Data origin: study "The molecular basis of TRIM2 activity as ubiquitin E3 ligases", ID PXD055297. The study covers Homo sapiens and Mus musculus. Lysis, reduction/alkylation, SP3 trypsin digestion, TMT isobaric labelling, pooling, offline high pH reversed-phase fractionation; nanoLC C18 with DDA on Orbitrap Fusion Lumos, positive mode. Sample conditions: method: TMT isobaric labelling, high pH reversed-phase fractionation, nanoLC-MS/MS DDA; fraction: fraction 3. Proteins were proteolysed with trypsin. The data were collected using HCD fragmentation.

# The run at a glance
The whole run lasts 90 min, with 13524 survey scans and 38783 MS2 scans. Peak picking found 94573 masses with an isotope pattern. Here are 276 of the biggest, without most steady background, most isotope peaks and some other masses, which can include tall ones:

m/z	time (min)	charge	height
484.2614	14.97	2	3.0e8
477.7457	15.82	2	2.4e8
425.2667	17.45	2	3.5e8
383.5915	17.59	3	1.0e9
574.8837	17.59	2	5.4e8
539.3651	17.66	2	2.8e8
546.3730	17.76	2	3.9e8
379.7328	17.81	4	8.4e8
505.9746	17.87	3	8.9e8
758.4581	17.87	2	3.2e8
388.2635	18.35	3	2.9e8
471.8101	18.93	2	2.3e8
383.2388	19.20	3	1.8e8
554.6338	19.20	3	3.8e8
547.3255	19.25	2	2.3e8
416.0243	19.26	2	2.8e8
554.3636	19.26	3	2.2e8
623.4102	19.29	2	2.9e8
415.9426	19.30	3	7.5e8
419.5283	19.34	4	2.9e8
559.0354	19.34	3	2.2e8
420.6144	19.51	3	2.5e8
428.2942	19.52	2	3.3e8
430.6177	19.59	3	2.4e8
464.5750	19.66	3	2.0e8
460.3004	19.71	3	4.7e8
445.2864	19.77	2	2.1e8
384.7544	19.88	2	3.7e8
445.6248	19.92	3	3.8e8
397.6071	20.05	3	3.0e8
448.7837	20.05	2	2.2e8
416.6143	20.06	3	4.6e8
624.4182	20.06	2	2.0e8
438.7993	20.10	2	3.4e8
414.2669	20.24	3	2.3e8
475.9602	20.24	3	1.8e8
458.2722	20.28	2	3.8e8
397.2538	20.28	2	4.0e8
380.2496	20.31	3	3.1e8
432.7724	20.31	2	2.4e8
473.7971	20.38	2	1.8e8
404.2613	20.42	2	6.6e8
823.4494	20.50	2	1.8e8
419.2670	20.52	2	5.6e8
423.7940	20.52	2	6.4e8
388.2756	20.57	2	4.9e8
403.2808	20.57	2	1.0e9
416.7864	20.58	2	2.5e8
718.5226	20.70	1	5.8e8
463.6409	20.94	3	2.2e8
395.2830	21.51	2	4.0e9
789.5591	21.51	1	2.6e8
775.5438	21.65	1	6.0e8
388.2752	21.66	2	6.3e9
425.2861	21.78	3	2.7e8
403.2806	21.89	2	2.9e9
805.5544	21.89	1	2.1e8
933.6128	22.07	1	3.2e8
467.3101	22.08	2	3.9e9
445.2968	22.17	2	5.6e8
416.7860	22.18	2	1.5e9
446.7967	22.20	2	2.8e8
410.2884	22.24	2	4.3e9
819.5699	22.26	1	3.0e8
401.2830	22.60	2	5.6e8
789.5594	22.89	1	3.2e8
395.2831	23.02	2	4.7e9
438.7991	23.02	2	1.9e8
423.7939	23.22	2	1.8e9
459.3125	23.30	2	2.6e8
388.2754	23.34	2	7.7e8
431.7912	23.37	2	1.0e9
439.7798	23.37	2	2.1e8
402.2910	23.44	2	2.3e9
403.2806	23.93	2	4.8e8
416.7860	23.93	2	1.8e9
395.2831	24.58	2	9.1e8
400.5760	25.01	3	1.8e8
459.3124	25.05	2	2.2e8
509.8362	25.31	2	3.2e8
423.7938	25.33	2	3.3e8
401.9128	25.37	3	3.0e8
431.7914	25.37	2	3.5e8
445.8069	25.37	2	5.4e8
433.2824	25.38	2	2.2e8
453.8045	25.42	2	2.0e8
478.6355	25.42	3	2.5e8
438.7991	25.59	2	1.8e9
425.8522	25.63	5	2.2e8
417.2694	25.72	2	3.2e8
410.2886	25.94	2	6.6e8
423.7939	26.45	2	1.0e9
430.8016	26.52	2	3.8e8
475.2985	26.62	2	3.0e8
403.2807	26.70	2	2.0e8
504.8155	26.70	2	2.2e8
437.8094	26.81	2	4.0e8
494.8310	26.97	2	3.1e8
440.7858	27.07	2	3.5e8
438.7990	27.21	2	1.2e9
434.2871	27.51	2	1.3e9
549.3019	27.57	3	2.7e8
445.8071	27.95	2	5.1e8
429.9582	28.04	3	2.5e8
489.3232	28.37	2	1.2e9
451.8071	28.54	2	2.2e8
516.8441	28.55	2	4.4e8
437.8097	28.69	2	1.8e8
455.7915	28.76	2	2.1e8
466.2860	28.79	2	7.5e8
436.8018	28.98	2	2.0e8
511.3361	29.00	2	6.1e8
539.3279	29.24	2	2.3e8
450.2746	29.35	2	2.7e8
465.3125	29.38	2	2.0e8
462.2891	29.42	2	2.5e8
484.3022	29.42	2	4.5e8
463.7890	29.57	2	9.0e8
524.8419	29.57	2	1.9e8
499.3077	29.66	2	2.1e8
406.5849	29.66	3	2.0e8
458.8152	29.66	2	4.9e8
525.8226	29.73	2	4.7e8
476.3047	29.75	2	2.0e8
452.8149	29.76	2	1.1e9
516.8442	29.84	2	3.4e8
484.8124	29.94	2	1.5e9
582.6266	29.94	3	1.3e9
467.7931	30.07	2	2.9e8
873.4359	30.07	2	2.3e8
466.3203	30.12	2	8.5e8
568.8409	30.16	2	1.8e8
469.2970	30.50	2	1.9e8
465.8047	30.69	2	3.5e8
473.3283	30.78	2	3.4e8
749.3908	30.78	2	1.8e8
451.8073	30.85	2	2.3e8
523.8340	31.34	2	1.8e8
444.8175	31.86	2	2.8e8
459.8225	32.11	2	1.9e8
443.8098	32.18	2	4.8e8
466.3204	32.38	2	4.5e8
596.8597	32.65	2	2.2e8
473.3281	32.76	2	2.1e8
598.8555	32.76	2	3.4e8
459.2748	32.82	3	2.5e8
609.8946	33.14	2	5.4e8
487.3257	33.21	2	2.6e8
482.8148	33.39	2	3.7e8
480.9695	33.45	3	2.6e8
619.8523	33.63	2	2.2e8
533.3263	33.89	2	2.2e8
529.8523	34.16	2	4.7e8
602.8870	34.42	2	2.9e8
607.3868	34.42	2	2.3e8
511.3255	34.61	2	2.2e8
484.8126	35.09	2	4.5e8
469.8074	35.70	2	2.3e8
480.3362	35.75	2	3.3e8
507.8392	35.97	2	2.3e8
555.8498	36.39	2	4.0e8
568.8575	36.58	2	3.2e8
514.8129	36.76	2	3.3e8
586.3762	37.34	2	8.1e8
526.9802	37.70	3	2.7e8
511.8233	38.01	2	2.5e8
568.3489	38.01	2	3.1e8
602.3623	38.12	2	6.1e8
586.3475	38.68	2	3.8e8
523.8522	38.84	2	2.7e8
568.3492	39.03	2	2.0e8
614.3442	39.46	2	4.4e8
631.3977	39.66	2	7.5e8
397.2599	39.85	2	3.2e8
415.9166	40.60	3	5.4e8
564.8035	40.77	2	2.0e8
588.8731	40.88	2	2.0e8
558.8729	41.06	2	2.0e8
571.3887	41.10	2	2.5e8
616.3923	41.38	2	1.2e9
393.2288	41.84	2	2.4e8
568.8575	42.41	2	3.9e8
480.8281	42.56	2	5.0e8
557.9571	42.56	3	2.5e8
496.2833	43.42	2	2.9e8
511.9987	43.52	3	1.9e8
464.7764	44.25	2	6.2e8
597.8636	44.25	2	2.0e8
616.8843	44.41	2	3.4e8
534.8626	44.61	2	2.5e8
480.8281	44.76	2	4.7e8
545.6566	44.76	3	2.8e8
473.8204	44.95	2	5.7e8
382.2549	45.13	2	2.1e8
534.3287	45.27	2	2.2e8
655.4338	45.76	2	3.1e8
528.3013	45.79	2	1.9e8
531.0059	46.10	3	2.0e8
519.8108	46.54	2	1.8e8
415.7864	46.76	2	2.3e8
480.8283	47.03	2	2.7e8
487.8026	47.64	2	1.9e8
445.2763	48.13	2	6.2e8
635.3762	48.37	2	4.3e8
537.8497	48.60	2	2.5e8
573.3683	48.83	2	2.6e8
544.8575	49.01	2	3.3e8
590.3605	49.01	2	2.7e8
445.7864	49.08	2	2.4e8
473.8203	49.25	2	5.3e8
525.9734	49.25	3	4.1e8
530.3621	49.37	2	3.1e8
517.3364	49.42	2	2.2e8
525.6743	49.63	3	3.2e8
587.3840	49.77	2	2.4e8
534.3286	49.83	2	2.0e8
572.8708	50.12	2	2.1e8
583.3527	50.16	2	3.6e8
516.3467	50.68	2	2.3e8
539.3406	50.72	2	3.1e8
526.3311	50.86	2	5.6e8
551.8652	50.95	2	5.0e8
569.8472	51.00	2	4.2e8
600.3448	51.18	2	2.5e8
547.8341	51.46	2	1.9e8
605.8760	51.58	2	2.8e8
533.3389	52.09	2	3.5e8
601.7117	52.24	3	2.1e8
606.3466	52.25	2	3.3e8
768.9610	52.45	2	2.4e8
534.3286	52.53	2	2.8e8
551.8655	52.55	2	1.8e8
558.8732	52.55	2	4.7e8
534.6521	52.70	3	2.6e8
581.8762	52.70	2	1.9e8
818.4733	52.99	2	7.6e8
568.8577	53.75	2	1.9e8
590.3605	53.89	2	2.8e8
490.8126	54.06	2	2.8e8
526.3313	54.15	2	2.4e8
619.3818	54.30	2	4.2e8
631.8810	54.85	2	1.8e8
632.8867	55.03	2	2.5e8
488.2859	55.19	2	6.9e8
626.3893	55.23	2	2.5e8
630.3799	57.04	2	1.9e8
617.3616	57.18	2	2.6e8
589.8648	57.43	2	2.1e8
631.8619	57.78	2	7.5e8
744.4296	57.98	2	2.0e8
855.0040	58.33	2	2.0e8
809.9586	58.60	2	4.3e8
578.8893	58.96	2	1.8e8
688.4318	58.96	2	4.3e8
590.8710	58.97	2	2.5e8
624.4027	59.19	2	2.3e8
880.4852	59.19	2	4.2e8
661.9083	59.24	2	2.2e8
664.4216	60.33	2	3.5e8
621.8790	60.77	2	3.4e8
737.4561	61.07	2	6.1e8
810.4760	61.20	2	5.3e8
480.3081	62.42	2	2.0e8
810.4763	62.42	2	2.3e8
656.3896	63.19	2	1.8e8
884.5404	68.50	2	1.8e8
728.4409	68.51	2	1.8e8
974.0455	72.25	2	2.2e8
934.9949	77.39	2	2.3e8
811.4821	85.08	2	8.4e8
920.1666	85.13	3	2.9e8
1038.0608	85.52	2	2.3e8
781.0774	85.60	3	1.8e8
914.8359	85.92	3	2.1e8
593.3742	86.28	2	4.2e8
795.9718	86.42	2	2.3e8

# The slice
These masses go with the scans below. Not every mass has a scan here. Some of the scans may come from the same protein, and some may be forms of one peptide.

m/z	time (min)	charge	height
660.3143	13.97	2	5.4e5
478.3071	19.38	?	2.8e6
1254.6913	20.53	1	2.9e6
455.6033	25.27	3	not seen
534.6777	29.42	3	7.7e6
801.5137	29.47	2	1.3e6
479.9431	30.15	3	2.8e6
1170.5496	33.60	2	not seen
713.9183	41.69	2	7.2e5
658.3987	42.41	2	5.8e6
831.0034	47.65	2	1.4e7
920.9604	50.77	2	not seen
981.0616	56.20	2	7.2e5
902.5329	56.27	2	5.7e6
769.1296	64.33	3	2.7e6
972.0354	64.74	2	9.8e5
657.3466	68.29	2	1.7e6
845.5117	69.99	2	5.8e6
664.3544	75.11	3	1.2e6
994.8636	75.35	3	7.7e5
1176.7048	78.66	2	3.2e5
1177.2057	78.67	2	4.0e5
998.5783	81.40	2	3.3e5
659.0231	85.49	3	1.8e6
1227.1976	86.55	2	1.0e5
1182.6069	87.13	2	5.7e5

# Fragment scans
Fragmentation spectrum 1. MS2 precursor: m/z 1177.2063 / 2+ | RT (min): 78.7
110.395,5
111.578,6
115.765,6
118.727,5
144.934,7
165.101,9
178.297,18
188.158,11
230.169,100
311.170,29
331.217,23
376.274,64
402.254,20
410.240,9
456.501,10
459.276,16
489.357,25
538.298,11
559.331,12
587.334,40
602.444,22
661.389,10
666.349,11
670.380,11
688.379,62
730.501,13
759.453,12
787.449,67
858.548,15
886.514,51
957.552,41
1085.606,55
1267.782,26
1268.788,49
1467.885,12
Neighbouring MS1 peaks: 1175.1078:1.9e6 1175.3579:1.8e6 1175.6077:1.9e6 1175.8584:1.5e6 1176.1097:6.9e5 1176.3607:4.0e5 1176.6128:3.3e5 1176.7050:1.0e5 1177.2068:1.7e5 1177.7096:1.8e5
Ions assigned: whole tag = 230.17, b6 = 787.45, y1 = 376.27, b5 = 688.38, b9 = 1085.61, b7 = 886.51, y9 iso1 = 1268.79, b8 = 957.55, b4 = 587.33, internal PVN = 311.17, y9 = 1267.78, y2 = 489.36, b1 = 331.22, y3 = 602.44, b2 = 402.25, b3 = 459.28, y5 = 858.55, y4 = 730.50, a6 = 759.45, internal PVNVQ = 538.30, internal PVNV = 410.24
Top candidate: (+229.16)-TAGQTVVAQPVNVQQLLK(+229.16) as its M+1 isotope (99%)
From: E1A-binding protein p400 (Ep400, Q8CHI8)

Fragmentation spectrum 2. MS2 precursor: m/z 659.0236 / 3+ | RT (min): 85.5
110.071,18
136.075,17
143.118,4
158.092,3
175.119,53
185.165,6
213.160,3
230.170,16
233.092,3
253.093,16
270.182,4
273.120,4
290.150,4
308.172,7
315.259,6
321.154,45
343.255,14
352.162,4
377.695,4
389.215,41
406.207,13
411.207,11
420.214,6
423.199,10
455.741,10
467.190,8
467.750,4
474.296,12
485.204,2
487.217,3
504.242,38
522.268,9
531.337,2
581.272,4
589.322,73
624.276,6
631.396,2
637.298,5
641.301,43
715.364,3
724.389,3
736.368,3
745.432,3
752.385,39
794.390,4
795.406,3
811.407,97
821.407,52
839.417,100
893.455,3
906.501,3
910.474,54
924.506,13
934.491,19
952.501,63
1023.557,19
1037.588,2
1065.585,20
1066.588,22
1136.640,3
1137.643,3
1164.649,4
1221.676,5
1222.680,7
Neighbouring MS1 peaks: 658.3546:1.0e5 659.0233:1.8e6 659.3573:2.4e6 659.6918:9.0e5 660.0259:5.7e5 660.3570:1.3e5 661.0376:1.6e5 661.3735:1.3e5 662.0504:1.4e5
Ions assigned: b5 = 839.42, y7 = 811.41, b3 = 589.32, b6 = 952.50, y8 = 910.47, y1 = 175.12, b5-H2O = 821.41, y5++ = 321.15, y5 = 641.30, y3 = 389.22, b4 = 752.39, y4 = 504.24, b7 iso1 = 1066.59, b7 = 1065.59, b6-H2O = 934.49, y9 = 1023.56, Imm-H = 110.07, Imm-Y = 136.08, whole tag = 230.17, internal HD = 253.09, b1 = 343.26, y7++ = 406.21, a6 = 924.51, b2 = 474.30, internal GIHD = 423.20, y8++ = 455.74, internal HDVD = 467.19, b9 iso1 = 1222.68, internal GIH = 308.17, a1 = 315.26, internal LV-CO = 185.17, y5-NH3 = 624.28, b9 = 1221.68, y6++ = 377.70, b8 = 1164.65, y2-NH3 = 273.12, internal LVG = 270.18, internal HDV = 352.16, y4-NH3 = 487.22, y6-H2O = 736.37, y8-NH3 = 893.46, a4 = 724.39, y10 iso1 = 1137.64, y1-NH3 = 158.09, internal LV = 213.16, y10 = 1136.64, a7 = 1037.59
Top candidate: (+229.16)-IMDYSLLVGIHDVDR (99%)
From: Phosphatidylinositol 5-phosphate 4-kinase type-2 beta (Pip4k2b, Q80XI4)

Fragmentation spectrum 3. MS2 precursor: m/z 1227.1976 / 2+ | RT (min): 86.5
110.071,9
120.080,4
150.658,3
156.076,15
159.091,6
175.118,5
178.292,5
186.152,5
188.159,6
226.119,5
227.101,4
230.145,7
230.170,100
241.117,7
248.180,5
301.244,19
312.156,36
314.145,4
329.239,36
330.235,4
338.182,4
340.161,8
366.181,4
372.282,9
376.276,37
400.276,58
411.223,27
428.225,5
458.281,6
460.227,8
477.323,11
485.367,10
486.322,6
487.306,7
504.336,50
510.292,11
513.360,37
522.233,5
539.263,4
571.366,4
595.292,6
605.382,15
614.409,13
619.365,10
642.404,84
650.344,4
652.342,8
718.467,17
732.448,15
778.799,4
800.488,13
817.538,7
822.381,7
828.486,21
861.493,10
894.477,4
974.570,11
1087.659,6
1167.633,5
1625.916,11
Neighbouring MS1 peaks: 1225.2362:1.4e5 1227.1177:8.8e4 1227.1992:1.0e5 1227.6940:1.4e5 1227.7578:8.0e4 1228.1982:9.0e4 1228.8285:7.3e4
Ions assigned: whole tag = 230.17, b4 = 642.40, b2 = 400.28, y2 = 504.34, y1 = 376.28, b3 = 513.36, b1 = 329.24, b5 = 828.49, a1 = 301.24, y4 = 732.45, a5 = 800.49, a4 = 614.41, y6 = 974.57, y13 = 1625.92, y5 = 861.49, y3 = 619.37, a3 = 485.37, a2 = 372.28, internal PGAN = 340.16, y2-NH3 = 487.31, Imm-W = 159.09, y7 = 1087.66, y2-H2O = 486.32, b9 = 1167.63, internal PGA = 226.12, internal NAQ = 314.15
Top candidate: (+229.16)-VAIEWPGANAQLLEIDQK(+229.16) (99%)
From: Engulfment and cell motility protein 2 (Elmo2, Q8BHL5)

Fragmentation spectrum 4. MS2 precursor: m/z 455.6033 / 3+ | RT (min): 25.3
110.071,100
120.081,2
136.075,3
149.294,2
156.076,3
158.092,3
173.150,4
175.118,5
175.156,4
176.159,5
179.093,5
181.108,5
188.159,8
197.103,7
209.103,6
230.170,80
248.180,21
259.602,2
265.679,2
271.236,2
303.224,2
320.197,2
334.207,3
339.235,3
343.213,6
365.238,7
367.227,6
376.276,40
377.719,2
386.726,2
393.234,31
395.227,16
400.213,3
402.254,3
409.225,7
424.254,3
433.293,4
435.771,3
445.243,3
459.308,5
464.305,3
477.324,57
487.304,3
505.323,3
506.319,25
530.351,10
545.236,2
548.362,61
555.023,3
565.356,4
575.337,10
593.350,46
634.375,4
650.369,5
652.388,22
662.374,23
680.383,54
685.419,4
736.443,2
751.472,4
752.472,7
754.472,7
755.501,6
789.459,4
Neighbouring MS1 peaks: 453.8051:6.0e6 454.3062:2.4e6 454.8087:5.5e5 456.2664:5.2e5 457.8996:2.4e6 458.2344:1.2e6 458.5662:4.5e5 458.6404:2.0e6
Ions assigned: Imm-H = 110.07, whole tag = 230.17, y3 = 548.36, y2 = 477.32, b4 = 680.38, b3 = 593.35, y1 = 376.28, b1 = 393.23, b2 = 506.32, b4-H2O = 662.37, a4 = 652.39, b3-H2O = 575.34, y3-H2O = 530.35, b5++ = 409.23, a1 = 365.24, internal HA = 209.10, y4++ = 343.21, internal HA-CO = 181.11, y4 = 685.42, a3 = 565.36, Imm-Y = 136.08, y4-H2O++ = 334.21, y5++ = 386.73, y3-H2O++ = 265.68
Top candidate: (+229.16)-YLSSHATK(+229.16) (99%)
From: Ketosamine-3-kinase (Fn3krp, Q8K274)

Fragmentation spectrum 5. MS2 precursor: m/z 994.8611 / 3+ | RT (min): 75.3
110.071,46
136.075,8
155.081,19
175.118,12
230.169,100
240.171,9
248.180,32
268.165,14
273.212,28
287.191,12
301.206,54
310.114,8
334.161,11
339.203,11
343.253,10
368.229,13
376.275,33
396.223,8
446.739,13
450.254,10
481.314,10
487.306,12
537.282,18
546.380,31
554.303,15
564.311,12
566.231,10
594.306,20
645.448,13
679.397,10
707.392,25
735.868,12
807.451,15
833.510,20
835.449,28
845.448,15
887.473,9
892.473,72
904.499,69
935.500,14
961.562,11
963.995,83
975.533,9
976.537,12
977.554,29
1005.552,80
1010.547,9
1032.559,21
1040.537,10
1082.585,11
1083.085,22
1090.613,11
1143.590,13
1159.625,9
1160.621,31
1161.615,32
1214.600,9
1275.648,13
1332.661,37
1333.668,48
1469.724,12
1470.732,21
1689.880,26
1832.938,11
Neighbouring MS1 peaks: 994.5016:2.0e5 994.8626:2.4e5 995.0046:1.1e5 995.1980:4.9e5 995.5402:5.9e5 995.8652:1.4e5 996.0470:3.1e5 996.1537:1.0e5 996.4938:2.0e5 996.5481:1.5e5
Ions assigned: whole tag = 230.17, b8 = 1005.55, b7 = 892.47, y10 = 904.50, y15 iso1 = 1333.67, Imm-H = 110.07, y15 = 1332.66, y13 iso1 = 1161.62, y13 = 1160.62, a8 = 977.55, b6 = 835.45, b5 = 707.39, y12 = 1032.56, y16 iso1 = 1470.73, b4 = 594.31, internal PG = 155.08, b3 = 537.28, y9 = 807.45, y6 = 554.30, internal GLP = 268.17, y14 = 1275.65, y13-NH3 = 1143.59, y16 = 1469.72, y1 = 175.12, b1 = 287.19, internal PGLA = 339.20, b2 = 450.25, a5 = 679.40, b10 = 1159.63, y11 = 975.53, y10-NH3 = 887.47, internal HGD = 310.11, Imm-Y = 136.08, internal QGLP = 396.22
Top candidate: (+229.16)-GYSGLQGLPGLAGLHGDQGAPGPVGPAGPR (99%)
From: Collagen alpha-2(I) chain (Col1a2, Q01149)
Probably mixed in: (+229.16)-APGMNSLEQGMVGLK(+229.16), charge 2, m/z 995.55; its peaks: y1 = 376.28, y3 = 546.38, y4 = 645.45, y6 = 833.51, y7 = 961.56, y8 = 1090.61, b10 = 1214.60, y14 = 1689.88

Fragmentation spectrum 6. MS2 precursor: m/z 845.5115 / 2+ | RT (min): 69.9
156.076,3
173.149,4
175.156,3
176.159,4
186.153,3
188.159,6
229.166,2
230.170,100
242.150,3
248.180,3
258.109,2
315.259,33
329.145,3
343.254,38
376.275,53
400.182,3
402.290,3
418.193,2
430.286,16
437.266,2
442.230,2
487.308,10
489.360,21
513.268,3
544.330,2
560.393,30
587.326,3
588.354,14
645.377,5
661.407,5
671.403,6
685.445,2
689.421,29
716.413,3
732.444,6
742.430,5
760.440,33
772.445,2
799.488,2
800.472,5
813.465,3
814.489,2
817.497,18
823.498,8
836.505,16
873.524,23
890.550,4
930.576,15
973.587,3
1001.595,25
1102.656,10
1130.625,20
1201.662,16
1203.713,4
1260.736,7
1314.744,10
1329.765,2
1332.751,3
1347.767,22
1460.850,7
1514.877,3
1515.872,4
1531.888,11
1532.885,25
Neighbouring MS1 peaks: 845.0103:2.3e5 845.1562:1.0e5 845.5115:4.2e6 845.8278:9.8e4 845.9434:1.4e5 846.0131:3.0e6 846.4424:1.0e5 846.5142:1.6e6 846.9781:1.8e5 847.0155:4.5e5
Ions assigned: whole tag = 230.17, y1 = 376.28, b1 = 343.25, b6 = 760.44, a1 = 315.26, y3 = 560.39, b7 = 873.52, y11 = 1347.77, y2 = 489.36, b9 = 1130.63, y5 = 817.50, b2 = 430.29, precursor-H2O++ = 836.51, b10 = 1201.66, y6 = 930.58, b4 = 588.35, b11 = 1314.74, b3 = 487.31, y10 = 1260.74, a6 = 732.44, y5-NH3 = 800.47, b6-H2O = 742.43, y9 = 1203.71, internal QEA = 329.15, a2 = 402.29, internal LQ = 242.15, y5-H2O = 799.49, internal ALQE = 442.23, internal QE = 258.11, y11-H2O = 1329.77
Top candidate: (+229.16)-ISGTTALQEALK(+229.16) (99%)
From: CAP-Gly domain-containing linker protein 1 (Clip1, Q922J3) (or a close relative)

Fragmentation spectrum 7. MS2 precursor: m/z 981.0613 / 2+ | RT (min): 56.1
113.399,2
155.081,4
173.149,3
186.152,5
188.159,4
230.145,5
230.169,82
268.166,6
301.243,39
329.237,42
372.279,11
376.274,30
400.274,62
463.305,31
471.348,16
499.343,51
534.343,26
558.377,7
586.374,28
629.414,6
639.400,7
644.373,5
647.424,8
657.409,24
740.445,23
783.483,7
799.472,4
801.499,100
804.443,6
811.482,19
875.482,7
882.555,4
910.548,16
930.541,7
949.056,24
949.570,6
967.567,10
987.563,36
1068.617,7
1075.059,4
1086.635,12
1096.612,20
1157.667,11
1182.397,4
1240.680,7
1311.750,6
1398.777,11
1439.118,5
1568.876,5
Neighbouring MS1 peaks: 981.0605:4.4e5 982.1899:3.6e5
Ions assigned: y6 = 801.50, whole tag = 230.17, b2 = 400.27, b3 = 499.34, b1 = 329.24, a1 = 301.24, y8 = 987.56, y2 = 463.31, y1 = 376.27, b4 = 586.37, y3 = 534.34, b5 = 657.41, precursor-CH4SO++ = 949.06, b6-CH4SO = 740.45, b10-CH4SO = 1096.61, b7-CH4SO = 811.48, b8-CH4SO = 910.55, a3 = 471.35, y9 = 1086.64, a2 = 372.28, y10 = 1157.67, y13-CH4SO = 1398.78, b9-CH4SO = 967.57, y4 = 647.42, b7 = 875.48, b5-H2O = 639.40, y7 = 930.54, y9-H2O = 1068.62, y6-H2O = 783.48, a4 = 558.38, y4-H2O = 629.41, b6 = 804.44, internal PGL = 268.17, y15-CH4SO = 1568.88, internal PG = 155.08
Top candidate: (+229.16)-VAVSAM(+15.99)AVGEPGLASK(+229.16) (99%)
From: E1A-binding protein p400 (Ep400, Q8CHI8)

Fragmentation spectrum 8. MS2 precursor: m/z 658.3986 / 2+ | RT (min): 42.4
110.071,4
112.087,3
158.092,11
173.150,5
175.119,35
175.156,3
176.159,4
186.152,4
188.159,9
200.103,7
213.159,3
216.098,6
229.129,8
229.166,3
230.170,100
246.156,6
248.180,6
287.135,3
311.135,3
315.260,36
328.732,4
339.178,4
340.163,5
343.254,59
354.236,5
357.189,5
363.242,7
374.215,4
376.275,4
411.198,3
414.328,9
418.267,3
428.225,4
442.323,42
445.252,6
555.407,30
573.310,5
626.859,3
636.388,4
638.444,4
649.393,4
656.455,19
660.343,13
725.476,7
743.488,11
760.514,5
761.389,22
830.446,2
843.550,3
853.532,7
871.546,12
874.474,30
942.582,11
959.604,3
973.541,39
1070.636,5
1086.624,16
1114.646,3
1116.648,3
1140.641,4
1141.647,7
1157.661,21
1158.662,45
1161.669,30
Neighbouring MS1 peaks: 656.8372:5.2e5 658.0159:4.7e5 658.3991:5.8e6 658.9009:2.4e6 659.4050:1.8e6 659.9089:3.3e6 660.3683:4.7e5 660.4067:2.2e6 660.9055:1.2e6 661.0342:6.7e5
Ions assigned: whole tag = 230.17, b1 = 343.25, b2 = 442.32, y9 = 973.54, a1 = 315.26, y1 = 175.12, b3 = 555.41, y8 = 874.47, y7 = 761.39, b4 = 656.46, y6 = 660.34, b6 = 871.55, b7 = 942.58, b5 = 743.49, y1-NH3 = 158.09, a2 = 414.33, y2-NH3 = 229.13, b5-H2O = 725.48, b6-H2O = 853.53, internal QA = 200.10, y4 = 445.25, internal SQ = 216.10, y2 = 246.16, y5 = 573.31, y3-NH3 = 357.19, b8 = 1070.64, precursor-H2O++ = 649.39, b4-H2O = 638.44, y3 = 374.22, y4-NH3 = 428.23, Imm-R-NH3 = 112.09, internal SQA = 287.14, internal VL = 213.16, a6 = 843.55
Top candidate: (+229.16)-LVLTSQAQAR (99%)
From: a variant or close relative of E1A-binding protein p400 (Ep400, Q8CHI8)

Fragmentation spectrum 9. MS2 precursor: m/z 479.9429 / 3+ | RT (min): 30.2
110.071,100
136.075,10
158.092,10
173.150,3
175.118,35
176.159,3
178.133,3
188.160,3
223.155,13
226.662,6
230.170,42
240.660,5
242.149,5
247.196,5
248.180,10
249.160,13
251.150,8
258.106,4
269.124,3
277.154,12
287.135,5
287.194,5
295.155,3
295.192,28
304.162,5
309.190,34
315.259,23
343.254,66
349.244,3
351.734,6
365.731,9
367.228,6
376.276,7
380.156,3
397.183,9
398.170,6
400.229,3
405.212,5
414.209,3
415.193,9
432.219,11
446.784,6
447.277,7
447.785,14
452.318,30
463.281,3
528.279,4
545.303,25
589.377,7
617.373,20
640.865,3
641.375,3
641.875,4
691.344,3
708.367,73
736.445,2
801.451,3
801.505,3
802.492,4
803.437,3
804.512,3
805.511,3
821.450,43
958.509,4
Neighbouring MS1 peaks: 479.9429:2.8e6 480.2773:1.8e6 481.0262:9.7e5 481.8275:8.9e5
Ions assigned: Imm-H = 110.07, y5 = 708.37, b1 = 343.25, y6 = 821.45, whole tag = 230.17, y1 = 175.12, b3++ = 309.19, a2 = 452.32, y4 = 545.30, a1 = 315.26, b3 = 617.37, internal HL-CO = 223.16, internal LY-CO = 249.16, internal LY = 277.15, y3 = 432.22, Imm-Y = 136.08, y1-NH3 = 158.09, b4++ = 365.73, y3-NH3 = 415.19, internal HL = 251.15, a3 = 589.38, internal IQ = 242.15, internal YIQ = 405.21, y2 = 304.16, y2-NH3 = 287.14, b2++ = 240.66, y7 = 958.51, y4-NH3 = 528.28, internal QE = 258.11, y3-H2O = 414.21, y5-NH3 = 691.34, y6-H2O = 803.44
Top candidate: (+229.16)-LHHLYIQER (99%)
From: Calpain-6 (Capn6, O35646)

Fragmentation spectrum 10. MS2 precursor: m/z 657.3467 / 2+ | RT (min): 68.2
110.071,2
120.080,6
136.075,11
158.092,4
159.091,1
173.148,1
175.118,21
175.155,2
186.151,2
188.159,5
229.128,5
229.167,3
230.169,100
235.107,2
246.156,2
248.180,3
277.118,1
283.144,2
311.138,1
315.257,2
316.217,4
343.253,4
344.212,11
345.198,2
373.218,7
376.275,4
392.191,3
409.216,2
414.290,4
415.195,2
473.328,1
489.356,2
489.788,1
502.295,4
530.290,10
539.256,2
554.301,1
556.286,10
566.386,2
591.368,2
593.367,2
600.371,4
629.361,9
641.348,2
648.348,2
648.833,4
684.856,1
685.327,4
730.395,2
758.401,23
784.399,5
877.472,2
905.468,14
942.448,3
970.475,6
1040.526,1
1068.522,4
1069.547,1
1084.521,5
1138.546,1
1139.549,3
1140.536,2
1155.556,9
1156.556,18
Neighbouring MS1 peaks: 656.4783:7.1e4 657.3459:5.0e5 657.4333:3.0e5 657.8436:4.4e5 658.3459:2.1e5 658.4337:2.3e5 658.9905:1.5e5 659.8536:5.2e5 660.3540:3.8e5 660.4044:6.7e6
Ions assigned: whole tag = 230.17, b4 = 758.40, y1 = 175.12, b5 = 905.47, Imm-Y = 136.08, b1 = 344.21, b2 = 530.29, y4 = 556.29, b3 = 629.36, Imm-F = 120.08, y7 = 970.48, y6 = 784.40, y2-NH3 = 229.13, y1-NH3 = 158.09, precursor-NH3++ = 648.83, a2 = 502.30, b6 = 1068.52, y5 = 685.33, a1 = 316.22, y3-NH3 = 392.19, a5 = 877.47, internal FY-CO = 283.14, internal YA = 235.11, internal WVE = 415.20, y2 = 246.16, y4-NH3 = 539.26, y3 = 409.22, Imm-W = 159.09, internal EF = 277.12, internal FY = 311.14
Top candidate: (+229.16)-NWVEFYAR (99%)
From: Ketosamine-3-kinase (Fn3krp, Q8K274)

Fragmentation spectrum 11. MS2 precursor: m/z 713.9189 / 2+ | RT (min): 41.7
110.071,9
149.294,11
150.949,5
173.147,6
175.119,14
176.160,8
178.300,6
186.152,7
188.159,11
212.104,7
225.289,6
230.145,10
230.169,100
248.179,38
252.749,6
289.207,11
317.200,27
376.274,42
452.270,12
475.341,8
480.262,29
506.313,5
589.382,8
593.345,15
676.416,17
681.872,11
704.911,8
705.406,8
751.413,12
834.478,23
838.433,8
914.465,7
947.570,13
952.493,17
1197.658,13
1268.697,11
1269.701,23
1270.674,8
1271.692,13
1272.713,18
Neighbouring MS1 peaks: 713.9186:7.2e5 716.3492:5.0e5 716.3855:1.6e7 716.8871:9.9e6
Ions assigned: whole tag = 230.17, y1 = 376.27, b2 = 480.26, b1 = 317.20, y6 = 834.48, b7 = 952.49, y4 = 676.42, b3 = 593.35, y7 = 947.57, a2 = 452.27, b5 = 751.41, a1 = 289.21, y2 = 475.34, precursor-NH3++ = 705.41, precursor-H2O++ = 704.91, y3 = 589.38
Top candidate: (+229.16)-SYLGTSNVK(+229.16) (99%)
From: Replication factor C subunit 1 (Rfc1, P35601)

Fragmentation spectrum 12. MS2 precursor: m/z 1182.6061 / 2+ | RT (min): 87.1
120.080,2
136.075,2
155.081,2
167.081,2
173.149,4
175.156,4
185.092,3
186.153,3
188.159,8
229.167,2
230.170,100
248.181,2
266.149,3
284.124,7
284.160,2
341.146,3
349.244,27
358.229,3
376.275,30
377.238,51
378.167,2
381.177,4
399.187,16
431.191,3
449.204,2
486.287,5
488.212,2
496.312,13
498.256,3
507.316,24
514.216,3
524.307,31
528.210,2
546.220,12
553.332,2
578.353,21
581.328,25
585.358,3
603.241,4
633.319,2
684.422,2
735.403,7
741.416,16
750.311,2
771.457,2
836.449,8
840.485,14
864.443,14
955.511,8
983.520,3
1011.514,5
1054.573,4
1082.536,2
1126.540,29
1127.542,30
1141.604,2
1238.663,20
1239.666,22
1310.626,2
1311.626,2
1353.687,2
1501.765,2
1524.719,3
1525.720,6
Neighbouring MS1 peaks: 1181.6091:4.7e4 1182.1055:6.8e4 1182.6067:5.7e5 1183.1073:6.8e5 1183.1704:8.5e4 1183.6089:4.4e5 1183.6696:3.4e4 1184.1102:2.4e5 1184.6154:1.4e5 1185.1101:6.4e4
Ions assigned: whole tag = 230.17, b1 = 377.24, b2 = 524.31, b8 iso1 = 1127.54, y1 = 376.28, b8 = 1126.54, a1 = 349.24, b3 = 581.33, y2 = 507.32, y9 iso1 = 1239.67, y3 = 578.35, y9 = 1238.66, y4 = 741.42, internal DPSV = 399.19, b6 = 864.44, y5 = 840.49, a2 = 496.31, internal PGEFD = 546.22, a6 = 836.45, y6 = 955.51, internal PGE = 284.12, b5 = 735.40, b7 = 1011.51, y7 = 1054.57, internal PSVDV = 498.26, internal PS = 185.09, internal PSV-H2O = 266.15, b12 = 1524.72, internal PGEF = 431.19, a7 = 983.52, internal GPGE = 341.15, internal GP = 155.08, internal PS-H2O = 167.08, a3 = 553.33, internal DVYA = 449.20, y10 = 1353.69, Imm-F = 120.08, y8 = 1141.60, b10 iso1 = 1311.63, internal PSV = 284.16, Imm-Y = 136.08, internal DVY = 378.17, b10 = 1310.63
Top candidate: (+229.16)-FFGPGEFDPSVDVYAMK(+229.16) (99%)
From: Phosphatidylinositol 5-phosphate 4-kinase type-2 beta (Pip4k2b, Q80XI4)

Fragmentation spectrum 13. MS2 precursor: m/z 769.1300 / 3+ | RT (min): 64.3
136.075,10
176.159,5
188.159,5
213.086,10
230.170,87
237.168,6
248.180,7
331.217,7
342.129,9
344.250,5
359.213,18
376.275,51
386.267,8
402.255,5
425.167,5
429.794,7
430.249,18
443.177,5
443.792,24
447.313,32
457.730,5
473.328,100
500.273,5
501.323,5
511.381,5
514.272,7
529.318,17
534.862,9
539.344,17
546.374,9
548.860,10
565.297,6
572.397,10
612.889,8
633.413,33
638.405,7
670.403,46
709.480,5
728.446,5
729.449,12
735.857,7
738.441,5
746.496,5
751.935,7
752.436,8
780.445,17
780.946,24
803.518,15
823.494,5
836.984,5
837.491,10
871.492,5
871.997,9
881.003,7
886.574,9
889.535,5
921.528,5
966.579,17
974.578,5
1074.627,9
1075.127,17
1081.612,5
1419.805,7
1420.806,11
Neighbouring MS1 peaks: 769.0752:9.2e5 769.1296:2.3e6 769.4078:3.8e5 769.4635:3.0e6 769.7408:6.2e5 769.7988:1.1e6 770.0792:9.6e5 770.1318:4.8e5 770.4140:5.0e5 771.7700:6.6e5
Ions assigned: whole tag = 230.17, y1 = 376.28, b8++ = 670.40, y4 = 633.41, y2 = 447.31, b4++ = 443.79, b10++ iso1 = 780.95, b1 = 359.21, b2 = 430.25, b10++ = 780.45, y7 = 966.58, b3 = 529.32, y6 = 803.52, y11 iso1 = 1420.81, b6++ = 548.86, Imm-Y = 136.08, b12-NH3++ = 872.00, b4 = 886.57, b7++ = 612.89, b9++ iso1 = 752.44, a1 = 331.22, b9++ = 751.94, y11 = 1419.81, y8 = 1081.61, b11++ = 836.98, y5 = 746.50, a3 = 501.32, b12-H2O++ = 871.49, b13-NH3++ = 921.53
Top candidate: (+229.16)-EAVK(+229.16)PLQDYGISVAK(+229.16) (99%)
From: Thioredoxin domain-containing protein 16 (Txndc16, Q7TN22)

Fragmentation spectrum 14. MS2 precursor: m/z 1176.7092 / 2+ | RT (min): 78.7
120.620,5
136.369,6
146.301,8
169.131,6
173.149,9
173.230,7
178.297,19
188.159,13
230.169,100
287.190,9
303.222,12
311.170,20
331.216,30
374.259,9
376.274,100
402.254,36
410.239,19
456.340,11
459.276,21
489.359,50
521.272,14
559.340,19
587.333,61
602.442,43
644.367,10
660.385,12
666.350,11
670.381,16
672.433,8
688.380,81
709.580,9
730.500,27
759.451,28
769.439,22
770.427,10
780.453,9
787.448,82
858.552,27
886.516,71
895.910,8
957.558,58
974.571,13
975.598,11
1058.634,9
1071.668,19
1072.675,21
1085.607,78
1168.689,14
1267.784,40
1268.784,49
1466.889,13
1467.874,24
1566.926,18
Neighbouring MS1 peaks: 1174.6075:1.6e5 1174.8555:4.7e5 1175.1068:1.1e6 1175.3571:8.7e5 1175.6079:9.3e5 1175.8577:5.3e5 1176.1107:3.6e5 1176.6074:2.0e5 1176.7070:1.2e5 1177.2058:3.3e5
Ions assigned: y1 = 376.27, whole tag = 230.17, b6 = 787.45, b5 = 688.38, b9 = 1085.61, b7 = 886.52, b4 = 587.33, b8 = 957.56, y2 = 489.36, y9 iso1 = 1268.78, y3 = 602.44, y9 = 1267.78, b2 = 402.25, b1 = 331.22, a6 = 759.45, y5 = 858.55, y4 = 730.50, b6-H2O = 769.44, y7 iso1 = 1072.68, b3 = 459.28, internal PVN = 311.17, internal PVNV = 410.24, a4 = 559.34, y7 = 1071.67, y11 = 1466.89, a1 = 303.22, a5 = 660.39, internal PVNVQQ = 666.35, b6-NH3 = 770.43, a2 = 374.26
Top candidate: (+229.16)-TAGQTVVAQPVNVQQLLK(+229.16) (99%)
From: E1A-binding protein p400 (Ep400, Q8CHI8)

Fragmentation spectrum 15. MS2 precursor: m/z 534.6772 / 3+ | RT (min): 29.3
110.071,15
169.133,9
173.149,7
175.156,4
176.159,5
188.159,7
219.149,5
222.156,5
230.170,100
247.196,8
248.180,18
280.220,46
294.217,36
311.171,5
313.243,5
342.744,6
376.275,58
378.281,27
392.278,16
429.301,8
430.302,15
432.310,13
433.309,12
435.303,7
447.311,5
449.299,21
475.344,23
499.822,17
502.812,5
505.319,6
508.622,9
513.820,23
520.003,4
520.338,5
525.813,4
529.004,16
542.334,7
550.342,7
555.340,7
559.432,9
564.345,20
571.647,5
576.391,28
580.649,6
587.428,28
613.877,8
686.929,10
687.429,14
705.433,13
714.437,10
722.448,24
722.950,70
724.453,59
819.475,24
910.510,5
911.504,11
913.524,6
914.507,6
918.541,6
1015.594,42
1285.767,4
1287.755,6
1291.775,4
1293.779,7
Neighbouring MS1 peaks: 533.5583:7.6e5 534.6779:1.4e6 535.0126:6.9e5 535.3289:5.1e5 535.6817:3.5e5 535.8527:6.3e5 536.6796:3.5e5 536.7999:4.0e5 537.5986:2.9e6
Ions assigned: whole tag = 230.17, y1 = 376.28, y7 = 1015.59, b1++ = 294.22, b1 = 587.43, y3 = 576.39, y5 = 819.48, b5++ = 513.82, y2 = 475.34, b4++ = 449.30, b6++ = 564.35, precursor-NH3+++ = 529.00, b3++ = 392.28, y4-H2O = 687.43, y4 = 705.43, a1 = 559.43, b7++ = 613.88, b6-H2O++ = 555.34, b2++ = 342.74, y6 = 918.54, internal PVN = 311.17
Top candidate: (+229.16)-K(+229.16)PVNETVK(+229.16) (99%)
From: Replication factor C subunit 1 (Rfc1, P35601)

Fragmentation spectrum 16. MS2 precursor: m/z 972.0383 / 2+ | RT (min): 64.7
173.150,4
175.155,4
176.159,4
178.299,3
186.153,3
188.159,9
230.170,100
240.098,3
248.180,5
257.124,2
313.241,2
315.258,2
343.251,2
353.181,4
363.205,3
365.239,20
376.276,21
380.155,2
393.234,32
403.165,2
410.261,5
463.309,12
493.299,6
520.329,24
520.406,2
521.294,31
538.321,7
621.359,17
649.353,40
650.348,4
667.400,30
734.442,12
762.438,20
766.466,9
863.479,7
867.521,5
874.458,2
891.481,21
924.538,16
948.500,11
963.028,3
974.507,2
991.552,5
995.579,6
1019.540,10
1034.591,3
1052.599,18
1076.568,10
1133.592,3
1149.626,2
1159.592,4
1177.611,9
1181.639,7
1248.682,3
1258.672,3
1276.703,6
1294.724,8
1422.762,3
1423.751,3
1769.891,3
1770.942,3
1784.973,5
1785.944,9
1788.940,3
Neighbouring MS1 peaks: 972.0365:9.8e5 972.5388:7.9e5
Ions assigned: whole tag = 230.17, b3 = 649.35, b1 = 393.23, b2 = 521.29, y4 = 667.40, y3 = 520.33, b5 = 891.48, y1 = 376.28, b4 = 762.44, a1 = 365.24, y9 = 1052.60, a3 = 621.36, y7 = 924.54, a4 = 734.44, y2 = 463.31, b6 = 948.50, b7 = 1019.54, b8 = 1076.57, y5 = 766.47, b9 = 1177.61, y11 = 1294.72, y10 = 1181.64, a2 = 493.30, y11-H2O = 1276.70, y8 = 995.58, y6 = 867.52, b9-H2O = 1159.59, b11 = 1423.75, y9-H2O = 1034.59, b10-H2O = 1258.67, precursor-H2O++ = 963.03, internal QQ = 257.12, b5-NH3 = 874.46
Top candidate: (+229.16)-YQQLEGAGTVFGSK(+229.16) (99%)
From: Myb/SANT-like DNA-binding domain-containing protein 2 (Msantd2, Q6NZR2)

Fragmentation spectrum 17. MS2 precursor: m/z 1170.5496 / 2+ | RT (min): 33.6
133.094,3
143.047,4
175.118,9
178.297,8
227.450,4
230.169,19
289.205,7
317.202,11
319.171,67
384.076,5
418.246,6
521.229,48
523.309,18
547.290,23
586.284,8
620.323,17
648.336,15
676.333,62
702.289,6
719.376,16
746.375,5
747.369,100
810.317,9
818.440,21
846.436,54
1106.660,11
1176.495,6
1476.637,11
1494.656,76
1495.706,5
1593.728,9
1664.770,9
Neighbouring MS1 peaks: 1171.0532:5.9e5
Ions assigned: b5 = 747.37, y16 = 1494.66, y3 = 319.17, b4 = 676.33, b6 = 846.44, y5 = 521.23, b3 = 547.29, a6 = 818.44, whole tag = 230.17, a5 = 719.38, a4 = 648.34, y16-H2O = 1476.64, b1 = 317.20, y17 = 1593.73, y18 = 1664.77, y8 = 810.32, y1 = 175.12, a1 = 289.21, b2 = 418.25
Top candidate: (+229.16)-STEEAVPGSSSVAVSSDSDGSR (90%)
From: E1A-binding protein p400 (Ep400, Q8CHI8)

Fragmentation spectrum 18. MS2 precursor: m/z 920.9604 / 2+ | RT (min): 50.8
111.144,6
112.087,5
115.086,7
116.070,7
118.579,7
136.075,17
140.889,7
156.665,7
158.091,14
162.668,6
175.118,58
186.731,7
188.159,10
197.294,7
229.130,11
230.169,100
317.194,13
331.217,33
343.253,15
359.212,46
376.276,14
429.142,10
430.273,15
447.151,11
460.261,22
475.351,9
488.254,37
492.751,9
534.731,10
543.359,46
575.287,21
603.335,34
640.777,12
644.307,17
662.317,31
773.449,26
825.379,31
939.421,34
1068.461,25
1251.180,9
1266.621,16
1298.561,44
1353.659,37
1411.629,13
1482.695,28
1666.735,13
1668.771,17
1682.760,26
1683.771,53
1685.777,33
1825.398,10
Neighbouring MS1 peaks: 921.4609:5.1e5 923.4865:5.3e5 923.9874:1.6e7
Ions assigned: whole tag = 230.17, y1 = 175.12, y5 = 543.36, b1 = 359.21, b9 = 1298.56, b2 = 488.25, y12 = 1353.66, b6 = 939.42, a1 = 331.22, b5 = 825.38, b4 = 662.32, y13 = 1482.70, y7 = 773.45, b7 = 1068.46, a2 = 460.26, b3 = 575.29, Imm-Y = 136.08, b4-H2O = 644.31, y11 = 1266.62, y4 = 430.27, y1-NH3 = 158.09, b10 = 1411.63, y3 = 317.19, y2-NH3 = 229.13, Imm-R-NH3 = 112.09
Top candidate: (+229.16)-EESSYNETELLAAR (99%)
From: Replication factor C subunit 1 (Rfc1, P35601)

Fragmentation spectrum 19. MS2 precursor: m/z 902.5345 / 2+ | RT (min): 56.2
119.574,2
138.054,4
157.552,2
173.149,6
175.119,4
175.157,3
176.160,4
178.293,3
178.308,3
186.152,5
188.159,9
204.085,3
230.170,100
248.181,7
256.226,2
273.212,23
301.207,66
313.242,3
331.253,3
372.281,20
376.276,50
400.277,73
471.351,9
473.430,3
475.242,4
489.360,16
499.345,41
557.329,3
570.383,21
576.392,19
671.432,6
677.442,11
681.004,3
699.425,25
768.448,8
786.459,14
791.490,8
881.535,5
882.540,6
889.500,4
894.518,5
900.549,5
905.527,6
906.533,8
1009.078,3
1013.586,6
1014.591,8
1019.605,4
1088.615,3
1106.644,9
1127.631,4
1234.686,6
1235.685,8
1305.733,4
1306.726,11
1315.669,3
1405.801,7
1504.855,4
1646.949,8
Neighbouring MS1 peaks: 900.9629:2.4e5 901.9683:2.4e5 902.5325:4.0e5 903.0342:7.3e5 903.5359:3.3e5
Ions assigned: whole tag = 230.17, b2 = 400.28, b1 = 301.21, y1 = 376.28, b3 = 499.35, b5 = 699.43, a1 = 273.21, b4 = 570.38, a2 = 372.28, y3 = 576.39, y2 = 489.36, b6 = 786.46, y4 = 677.44, a3 = 471.35, y9 iso1 = 1235.69, y5 = 791.49, b6-H2O = 768.45, a5 = 671.43, y6 = 905.53, y9 = 1234.69, b7-H2O iso1 = 882.54, b8 = 1013.59, b7-H2O = 881.54, y10 = 1305.73, b9 = 1127.63, y8-NH3 = 1088.62
Top candidate: (+229.16)-AVVAESLNNTSIK(+229.16) (99%)
From: Replication factor C subunit 1 (Rfc1, P35601)

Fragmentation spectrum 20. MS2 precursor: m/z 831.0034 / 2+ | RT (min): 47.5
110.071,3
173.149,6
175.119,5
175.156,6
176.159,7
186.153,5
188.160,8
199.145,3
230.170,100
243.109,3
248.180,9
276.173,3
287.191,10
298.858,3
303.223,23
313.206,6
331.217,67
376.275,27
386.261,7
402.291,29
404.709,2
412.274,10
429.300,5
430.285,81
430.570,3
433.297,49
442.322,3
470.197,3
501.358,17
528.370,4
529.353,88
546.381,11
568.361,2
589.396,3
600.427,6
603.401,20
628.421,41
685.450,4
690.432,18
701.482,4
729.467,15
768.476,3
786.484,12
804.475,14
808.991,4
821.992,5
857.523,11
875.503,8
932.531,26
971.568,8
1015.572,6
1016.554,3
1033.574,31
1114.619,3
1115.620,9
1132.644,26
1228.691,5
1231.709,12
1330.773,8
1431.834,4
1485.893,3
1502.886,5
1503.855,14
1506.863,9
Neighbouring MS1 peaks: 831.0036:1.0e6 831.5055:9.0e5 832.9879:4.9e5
Ions assigned: whole tag = 230.17, b3 = 529.35, b2 = 430.29, b1 = 331.22, y2 = 433.30, b4 = 628.42, y9 = 1033.57, a2 = 402.29, y1 = 376.28, y8 = 932.53, y10 = 1132.64, a1 = 303.22, y4 = 603.40, y5 = 690.43, a3 = 501.36, b5 = 729.47, y6 = 804.48, b6 = 786.48, y11 = 1231.71, b7 = 857.52, y3 = 546.38, b2-H2O = 412.27, b10 = 1115.62, y7 = 875.50, y12 = 1330.77, b8 = 971.57, a4 = 600.43, y9-H2O = 1015.57, b11 = 1228.69, precursor-H2O++ = 821.99, y3-H2O = 528.37, b6-H2O = 768.48, y10-H2O = 1114.62, y9-NH3 = 1016.55, internal VV = 199.15, internal GAN = 243.11
Top candidate: (+229.16)-TVVVTGANSGIGK(+229.16) (99%)
From: Dehydrogenase/reductase SDR family member 13 (Dhrs13, Q5SS80)

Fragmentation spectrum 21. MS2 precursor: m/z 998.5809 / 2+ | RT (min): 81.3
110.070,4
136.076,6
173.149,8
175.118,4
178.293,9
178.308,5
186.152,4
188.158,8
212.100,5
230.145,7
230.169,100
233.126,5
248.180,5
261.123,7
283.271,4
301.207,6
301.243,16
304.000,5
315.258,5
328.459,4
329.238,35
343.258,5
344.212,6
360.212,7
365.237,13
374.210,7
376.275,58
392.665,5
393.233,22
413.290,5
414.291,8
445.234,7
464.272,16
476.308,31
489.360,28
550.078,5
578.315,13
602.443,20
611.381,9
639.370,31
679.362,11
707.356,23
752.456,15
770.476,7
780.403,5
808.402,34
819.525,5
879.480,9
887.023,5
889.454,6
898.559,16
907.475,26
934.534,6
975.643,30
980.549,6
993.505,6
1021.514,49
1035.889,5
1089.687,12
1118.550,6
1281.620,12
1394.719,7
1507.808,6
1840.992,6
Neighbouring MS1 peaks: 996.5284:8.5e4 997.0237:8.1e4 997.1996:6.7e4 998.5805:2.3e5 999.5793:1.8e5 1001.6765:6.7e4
Ions assigned: whole tag = 230.17, y1 = 376.28, b7 = 1021.51, b5 = 808.40, y6 = 975.64, y2 = 489.36, b6 = 907.48, b4 = 707.36, b1 = 393.23, y3 = 602.44, b2 = 464.27, a1 = 365.24, b3 = 578.32, y7 = 1089.69, b9 = 1281.62, a4 = 679.36, a6 = 879.48, internal PYL = 374.21, internal PY = 261.12, b10 = 1394.72, b6-H2O = 889.45, b11 = 1507.81, Imm-Y = 136.08, internal PY-CO = 233.13
Top candidate: (+229.16)-YANETVNPYLIIK(+229.16) (99%)
From: Calpain-6 (Capn6, O35646)

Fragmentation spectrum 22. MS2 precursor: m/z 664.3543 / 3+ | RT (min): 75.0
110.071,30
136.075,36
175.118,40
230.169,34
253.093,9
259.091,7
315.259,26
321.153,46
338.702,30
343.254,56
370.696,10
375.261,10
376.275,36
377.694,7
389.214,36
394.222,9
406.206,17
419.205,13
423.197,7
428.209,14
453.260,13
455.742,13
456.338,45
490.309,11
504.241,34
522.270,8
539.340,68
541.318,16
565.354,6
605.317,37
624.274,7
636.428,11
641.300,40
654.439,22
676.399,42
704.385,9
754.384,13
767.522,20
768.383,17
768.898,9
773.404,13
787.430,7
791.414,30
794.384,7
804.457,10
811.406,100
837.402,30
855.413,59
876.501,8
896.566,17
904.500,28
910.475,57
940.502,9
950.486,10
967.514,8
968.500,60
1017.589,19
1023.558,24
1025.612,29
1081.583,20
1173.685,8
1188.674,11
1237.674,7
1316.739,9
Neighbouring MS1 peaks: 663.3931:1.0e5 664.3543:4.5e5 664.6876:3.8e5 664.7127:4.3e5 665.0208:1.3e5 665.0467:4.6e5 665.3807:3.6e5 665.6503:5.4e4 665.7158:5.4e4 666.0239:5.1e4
Against scan 2, this peptide measures about 15.99 Da heavier. The peaks in common include that scan's y5, y5++, y6++, y7, y7++, y8, y8++ and y9. Moved by the same mass: scan 2's b3 to 605.32, b4 to 768.38, b5 to 855.41, b6 to 968.50, b7 to 1081.58.
Ions assigned: y7 = 811.41, b6 = 968.50, b5 = 855.41, y8 = 910.48, b1 = 343.25, y5++ = 321.15, y1 = 175.12, y5 = 641.30, b3 = 605.32, Imm-Y = 136.08, y3 = 389.21, y4 = 504.24, whole tag = 230.17, b5-CH4SO = 791.41, Imm-H = 110.07, b5-H2O = 837.40, b6-CH4SO = 904.50, a1 = 315.26, y9 = 1023.56, b7 = 1081.58, b4 = 768.38, y7++ = 406.21, b3-CH4SO = 541.32, y6 = 754.38, y8++ = 455.74, b6-H2O = 950.49, a6 = 940.50, b4-CH4SO = 704.39, internal HD = 253.09, y5-NH3 = 624.27, b9 = 1237.67, internal GIHD = 423.20, y6++ = 377.69, y7-NH3 = 794.38
Top candidate: (+229.16)-IM(+15.99)DYSLLVGIHDVDR (99%)
From: Phosphatidylinositol 5-phosphate 4-kinase type-2 beta (Pip4k2b, Q80XI4)
Probably mixed in: (+229.16)-IIPTLEEYQHYK(+229.16), charge 3, m/z 664.71; its peaks: y1 = 376.28, b2 = 456.34, y2 = 539.34, b4 = 654.44, y3 = 676.40, b5 = 767.52, y4 = 804.46, b6 = 896.57, y5 = 967.51, b7 = 1025.61, b8 = 1188.67, b9 = 1316.74

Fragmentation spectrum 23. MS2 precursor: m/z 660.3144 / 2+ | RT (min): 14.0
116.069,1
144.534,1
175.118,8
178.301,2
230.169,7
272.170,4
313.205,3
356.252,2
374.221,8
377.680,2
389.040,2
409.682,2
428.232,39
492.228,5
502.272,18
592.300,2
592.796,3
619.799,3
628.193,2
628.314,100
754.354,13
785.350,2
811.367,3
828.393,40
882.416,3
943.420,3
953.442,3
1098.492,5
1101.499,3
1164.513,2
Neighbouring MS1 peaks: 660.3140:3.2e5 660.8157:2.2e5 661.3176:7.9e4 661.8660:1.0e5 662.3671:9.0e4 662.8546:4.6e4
Ions assigned: precursor-CH4SO++ = 628.31, y7 = 828.39, b2-CH4SO = 428.23, y4 = 502.27, b5-CH4SO = 754.35, y1 = 175.12, whole tag = 230.17, b2 = 492.23, y7-NH3 = 811.37, y8 = 943.42, b6-CH4SO = 882.42
Top candidate: (+229.16)-M(+15.99)DPNDQAQR (99%)
From: Engulfment and cell motility protein 2 (Elmo2, Q8BHL5)

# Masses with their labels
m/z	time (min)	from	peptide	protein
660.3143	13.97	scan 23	(+229.16)-M(+15.99)DPNDQAQR	Elmo2
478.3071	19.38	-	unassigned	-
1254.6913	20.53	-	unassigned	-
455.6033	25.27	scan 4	(+229.16)-YLSSHATK(+229.16)	Fn3krp
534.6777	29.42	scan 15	(+229.16)-K(+229.16)PVNETVK(+229.16)	Rfc1
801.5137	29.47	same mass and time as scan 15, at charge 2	(+229.16)-K(+229.16)PVNETVK(+229.16)	Rfc1
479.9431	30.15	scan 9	(+229.16)-LHHLYIQER	Capn6
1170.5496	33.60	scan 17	(+229.16)-STEEAVPGSSSVAVSSDSDGSR	Ep400
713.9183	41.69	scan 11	(+229.16)-SYLGTSNVK(+229.16)	Rfc1
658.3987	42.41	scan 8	(+229.16)-LVLTSQAQAR	a variant or close relative of Ep400
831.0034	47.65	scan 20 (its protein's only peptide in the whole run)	(+229.16)-TVVVTGANSGIGK(+229.16)	Dhrs13 (rests on one peptide)
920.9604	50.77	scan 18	(+229.16)-EESSYNETELLAAR	Rfc1
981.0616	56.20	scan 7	(+229.16)-VAVSAM(+15.99)AVGEPGLASK(+229.16)	Ep400
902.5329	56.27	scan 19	(+229.16)-AVVAESLNNTSIK(+229.16)	Rfc1
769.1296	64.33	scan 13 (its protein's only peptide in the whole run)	(+229.16)-EAVK(+229.16)PLQDYGISVAK(+229.16)	Txndc16 (rests on one peptide)
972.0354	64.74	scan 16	(+229.16)-YQQLEGAGTVFGSK(+229.16)	Msantd2
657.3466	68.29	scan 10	(+229.16)-NWVEFYAR	Fn3krp
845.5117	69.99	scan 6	(+229.16)-ISGTTALQEALK(+229.16)	Clip1 (or a close relative)
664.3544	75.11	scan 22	(+229.16)-IM(+15.99)DYSLLVGIHDVDR	Pip4k2b
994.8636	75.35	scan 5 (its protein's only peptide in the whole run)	(+229.16)-GYSGLQGLPGLAGLHGDQGAPGPVGPAGPR	Col1a2 (rests on one peptide)
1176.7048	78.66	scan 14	(+229.16)-TAGQTVVAQPVNVQQLLK(+229.16)	Ep400
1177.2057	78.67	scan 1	(+229.16)-TAGQTVVAQPVNVQQLLK(+229.16) as its M+1 isotope	Ep400
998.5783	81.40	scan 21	(+229.16)-YANETVNPYLIIK(+229.16)	Capn6
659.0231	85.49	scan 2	(+229.16)-IMDYSLLVGIHDVDR	Pip4k2b
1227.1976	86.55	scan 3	(+229.16)-VAIEWPGANAQLLEIDQK(+229.16)	Elmo2
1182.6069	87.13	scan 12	(+229.16)-FFGPGEFDPSVDVYAMK(+229.16)	Pip4k2b

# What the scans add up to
- Scans 1, 7, 8, 14 and 17: 4 peptides of E1A-binding protein p400 (Ep400, Q8CHI8) or of its close relatives.
- Scans 2, 12 and 22: 2 peptides of Phosphatidylinositol 5-phosphate 4-kinase type-2 beta (Pip4k2b, Q80XI4). These scans cover residues 276-290 and 336-352 of its 416 residues.
- Scans 3 and 23: 2 peptides of Engulfment and cell motility protein 2 (Elmo2, Q8BHL5). These scans cover residues 10-27 and 317-325 of its 732 residues.
- Scans 4 and 10: 2 peptides of Ketosamine-3-kinase (Fn3krp, Q8K274). These scans cover residues 95-102 and 163-170 of its 309 residues.
- Scans 9 and 21: 2 peptides of Calpain-6 (Capn6, O35646). These scans cover residues 436-444 and 532-544 of its 641 residues.
- Scans 11, 15, 18 and 19: 4 peptides of Replication factor C subunit 1 (Rfc1, P35601). These scans cover residues 15-22, 133-141, 323-336 and 672-684 of its 1131 residues.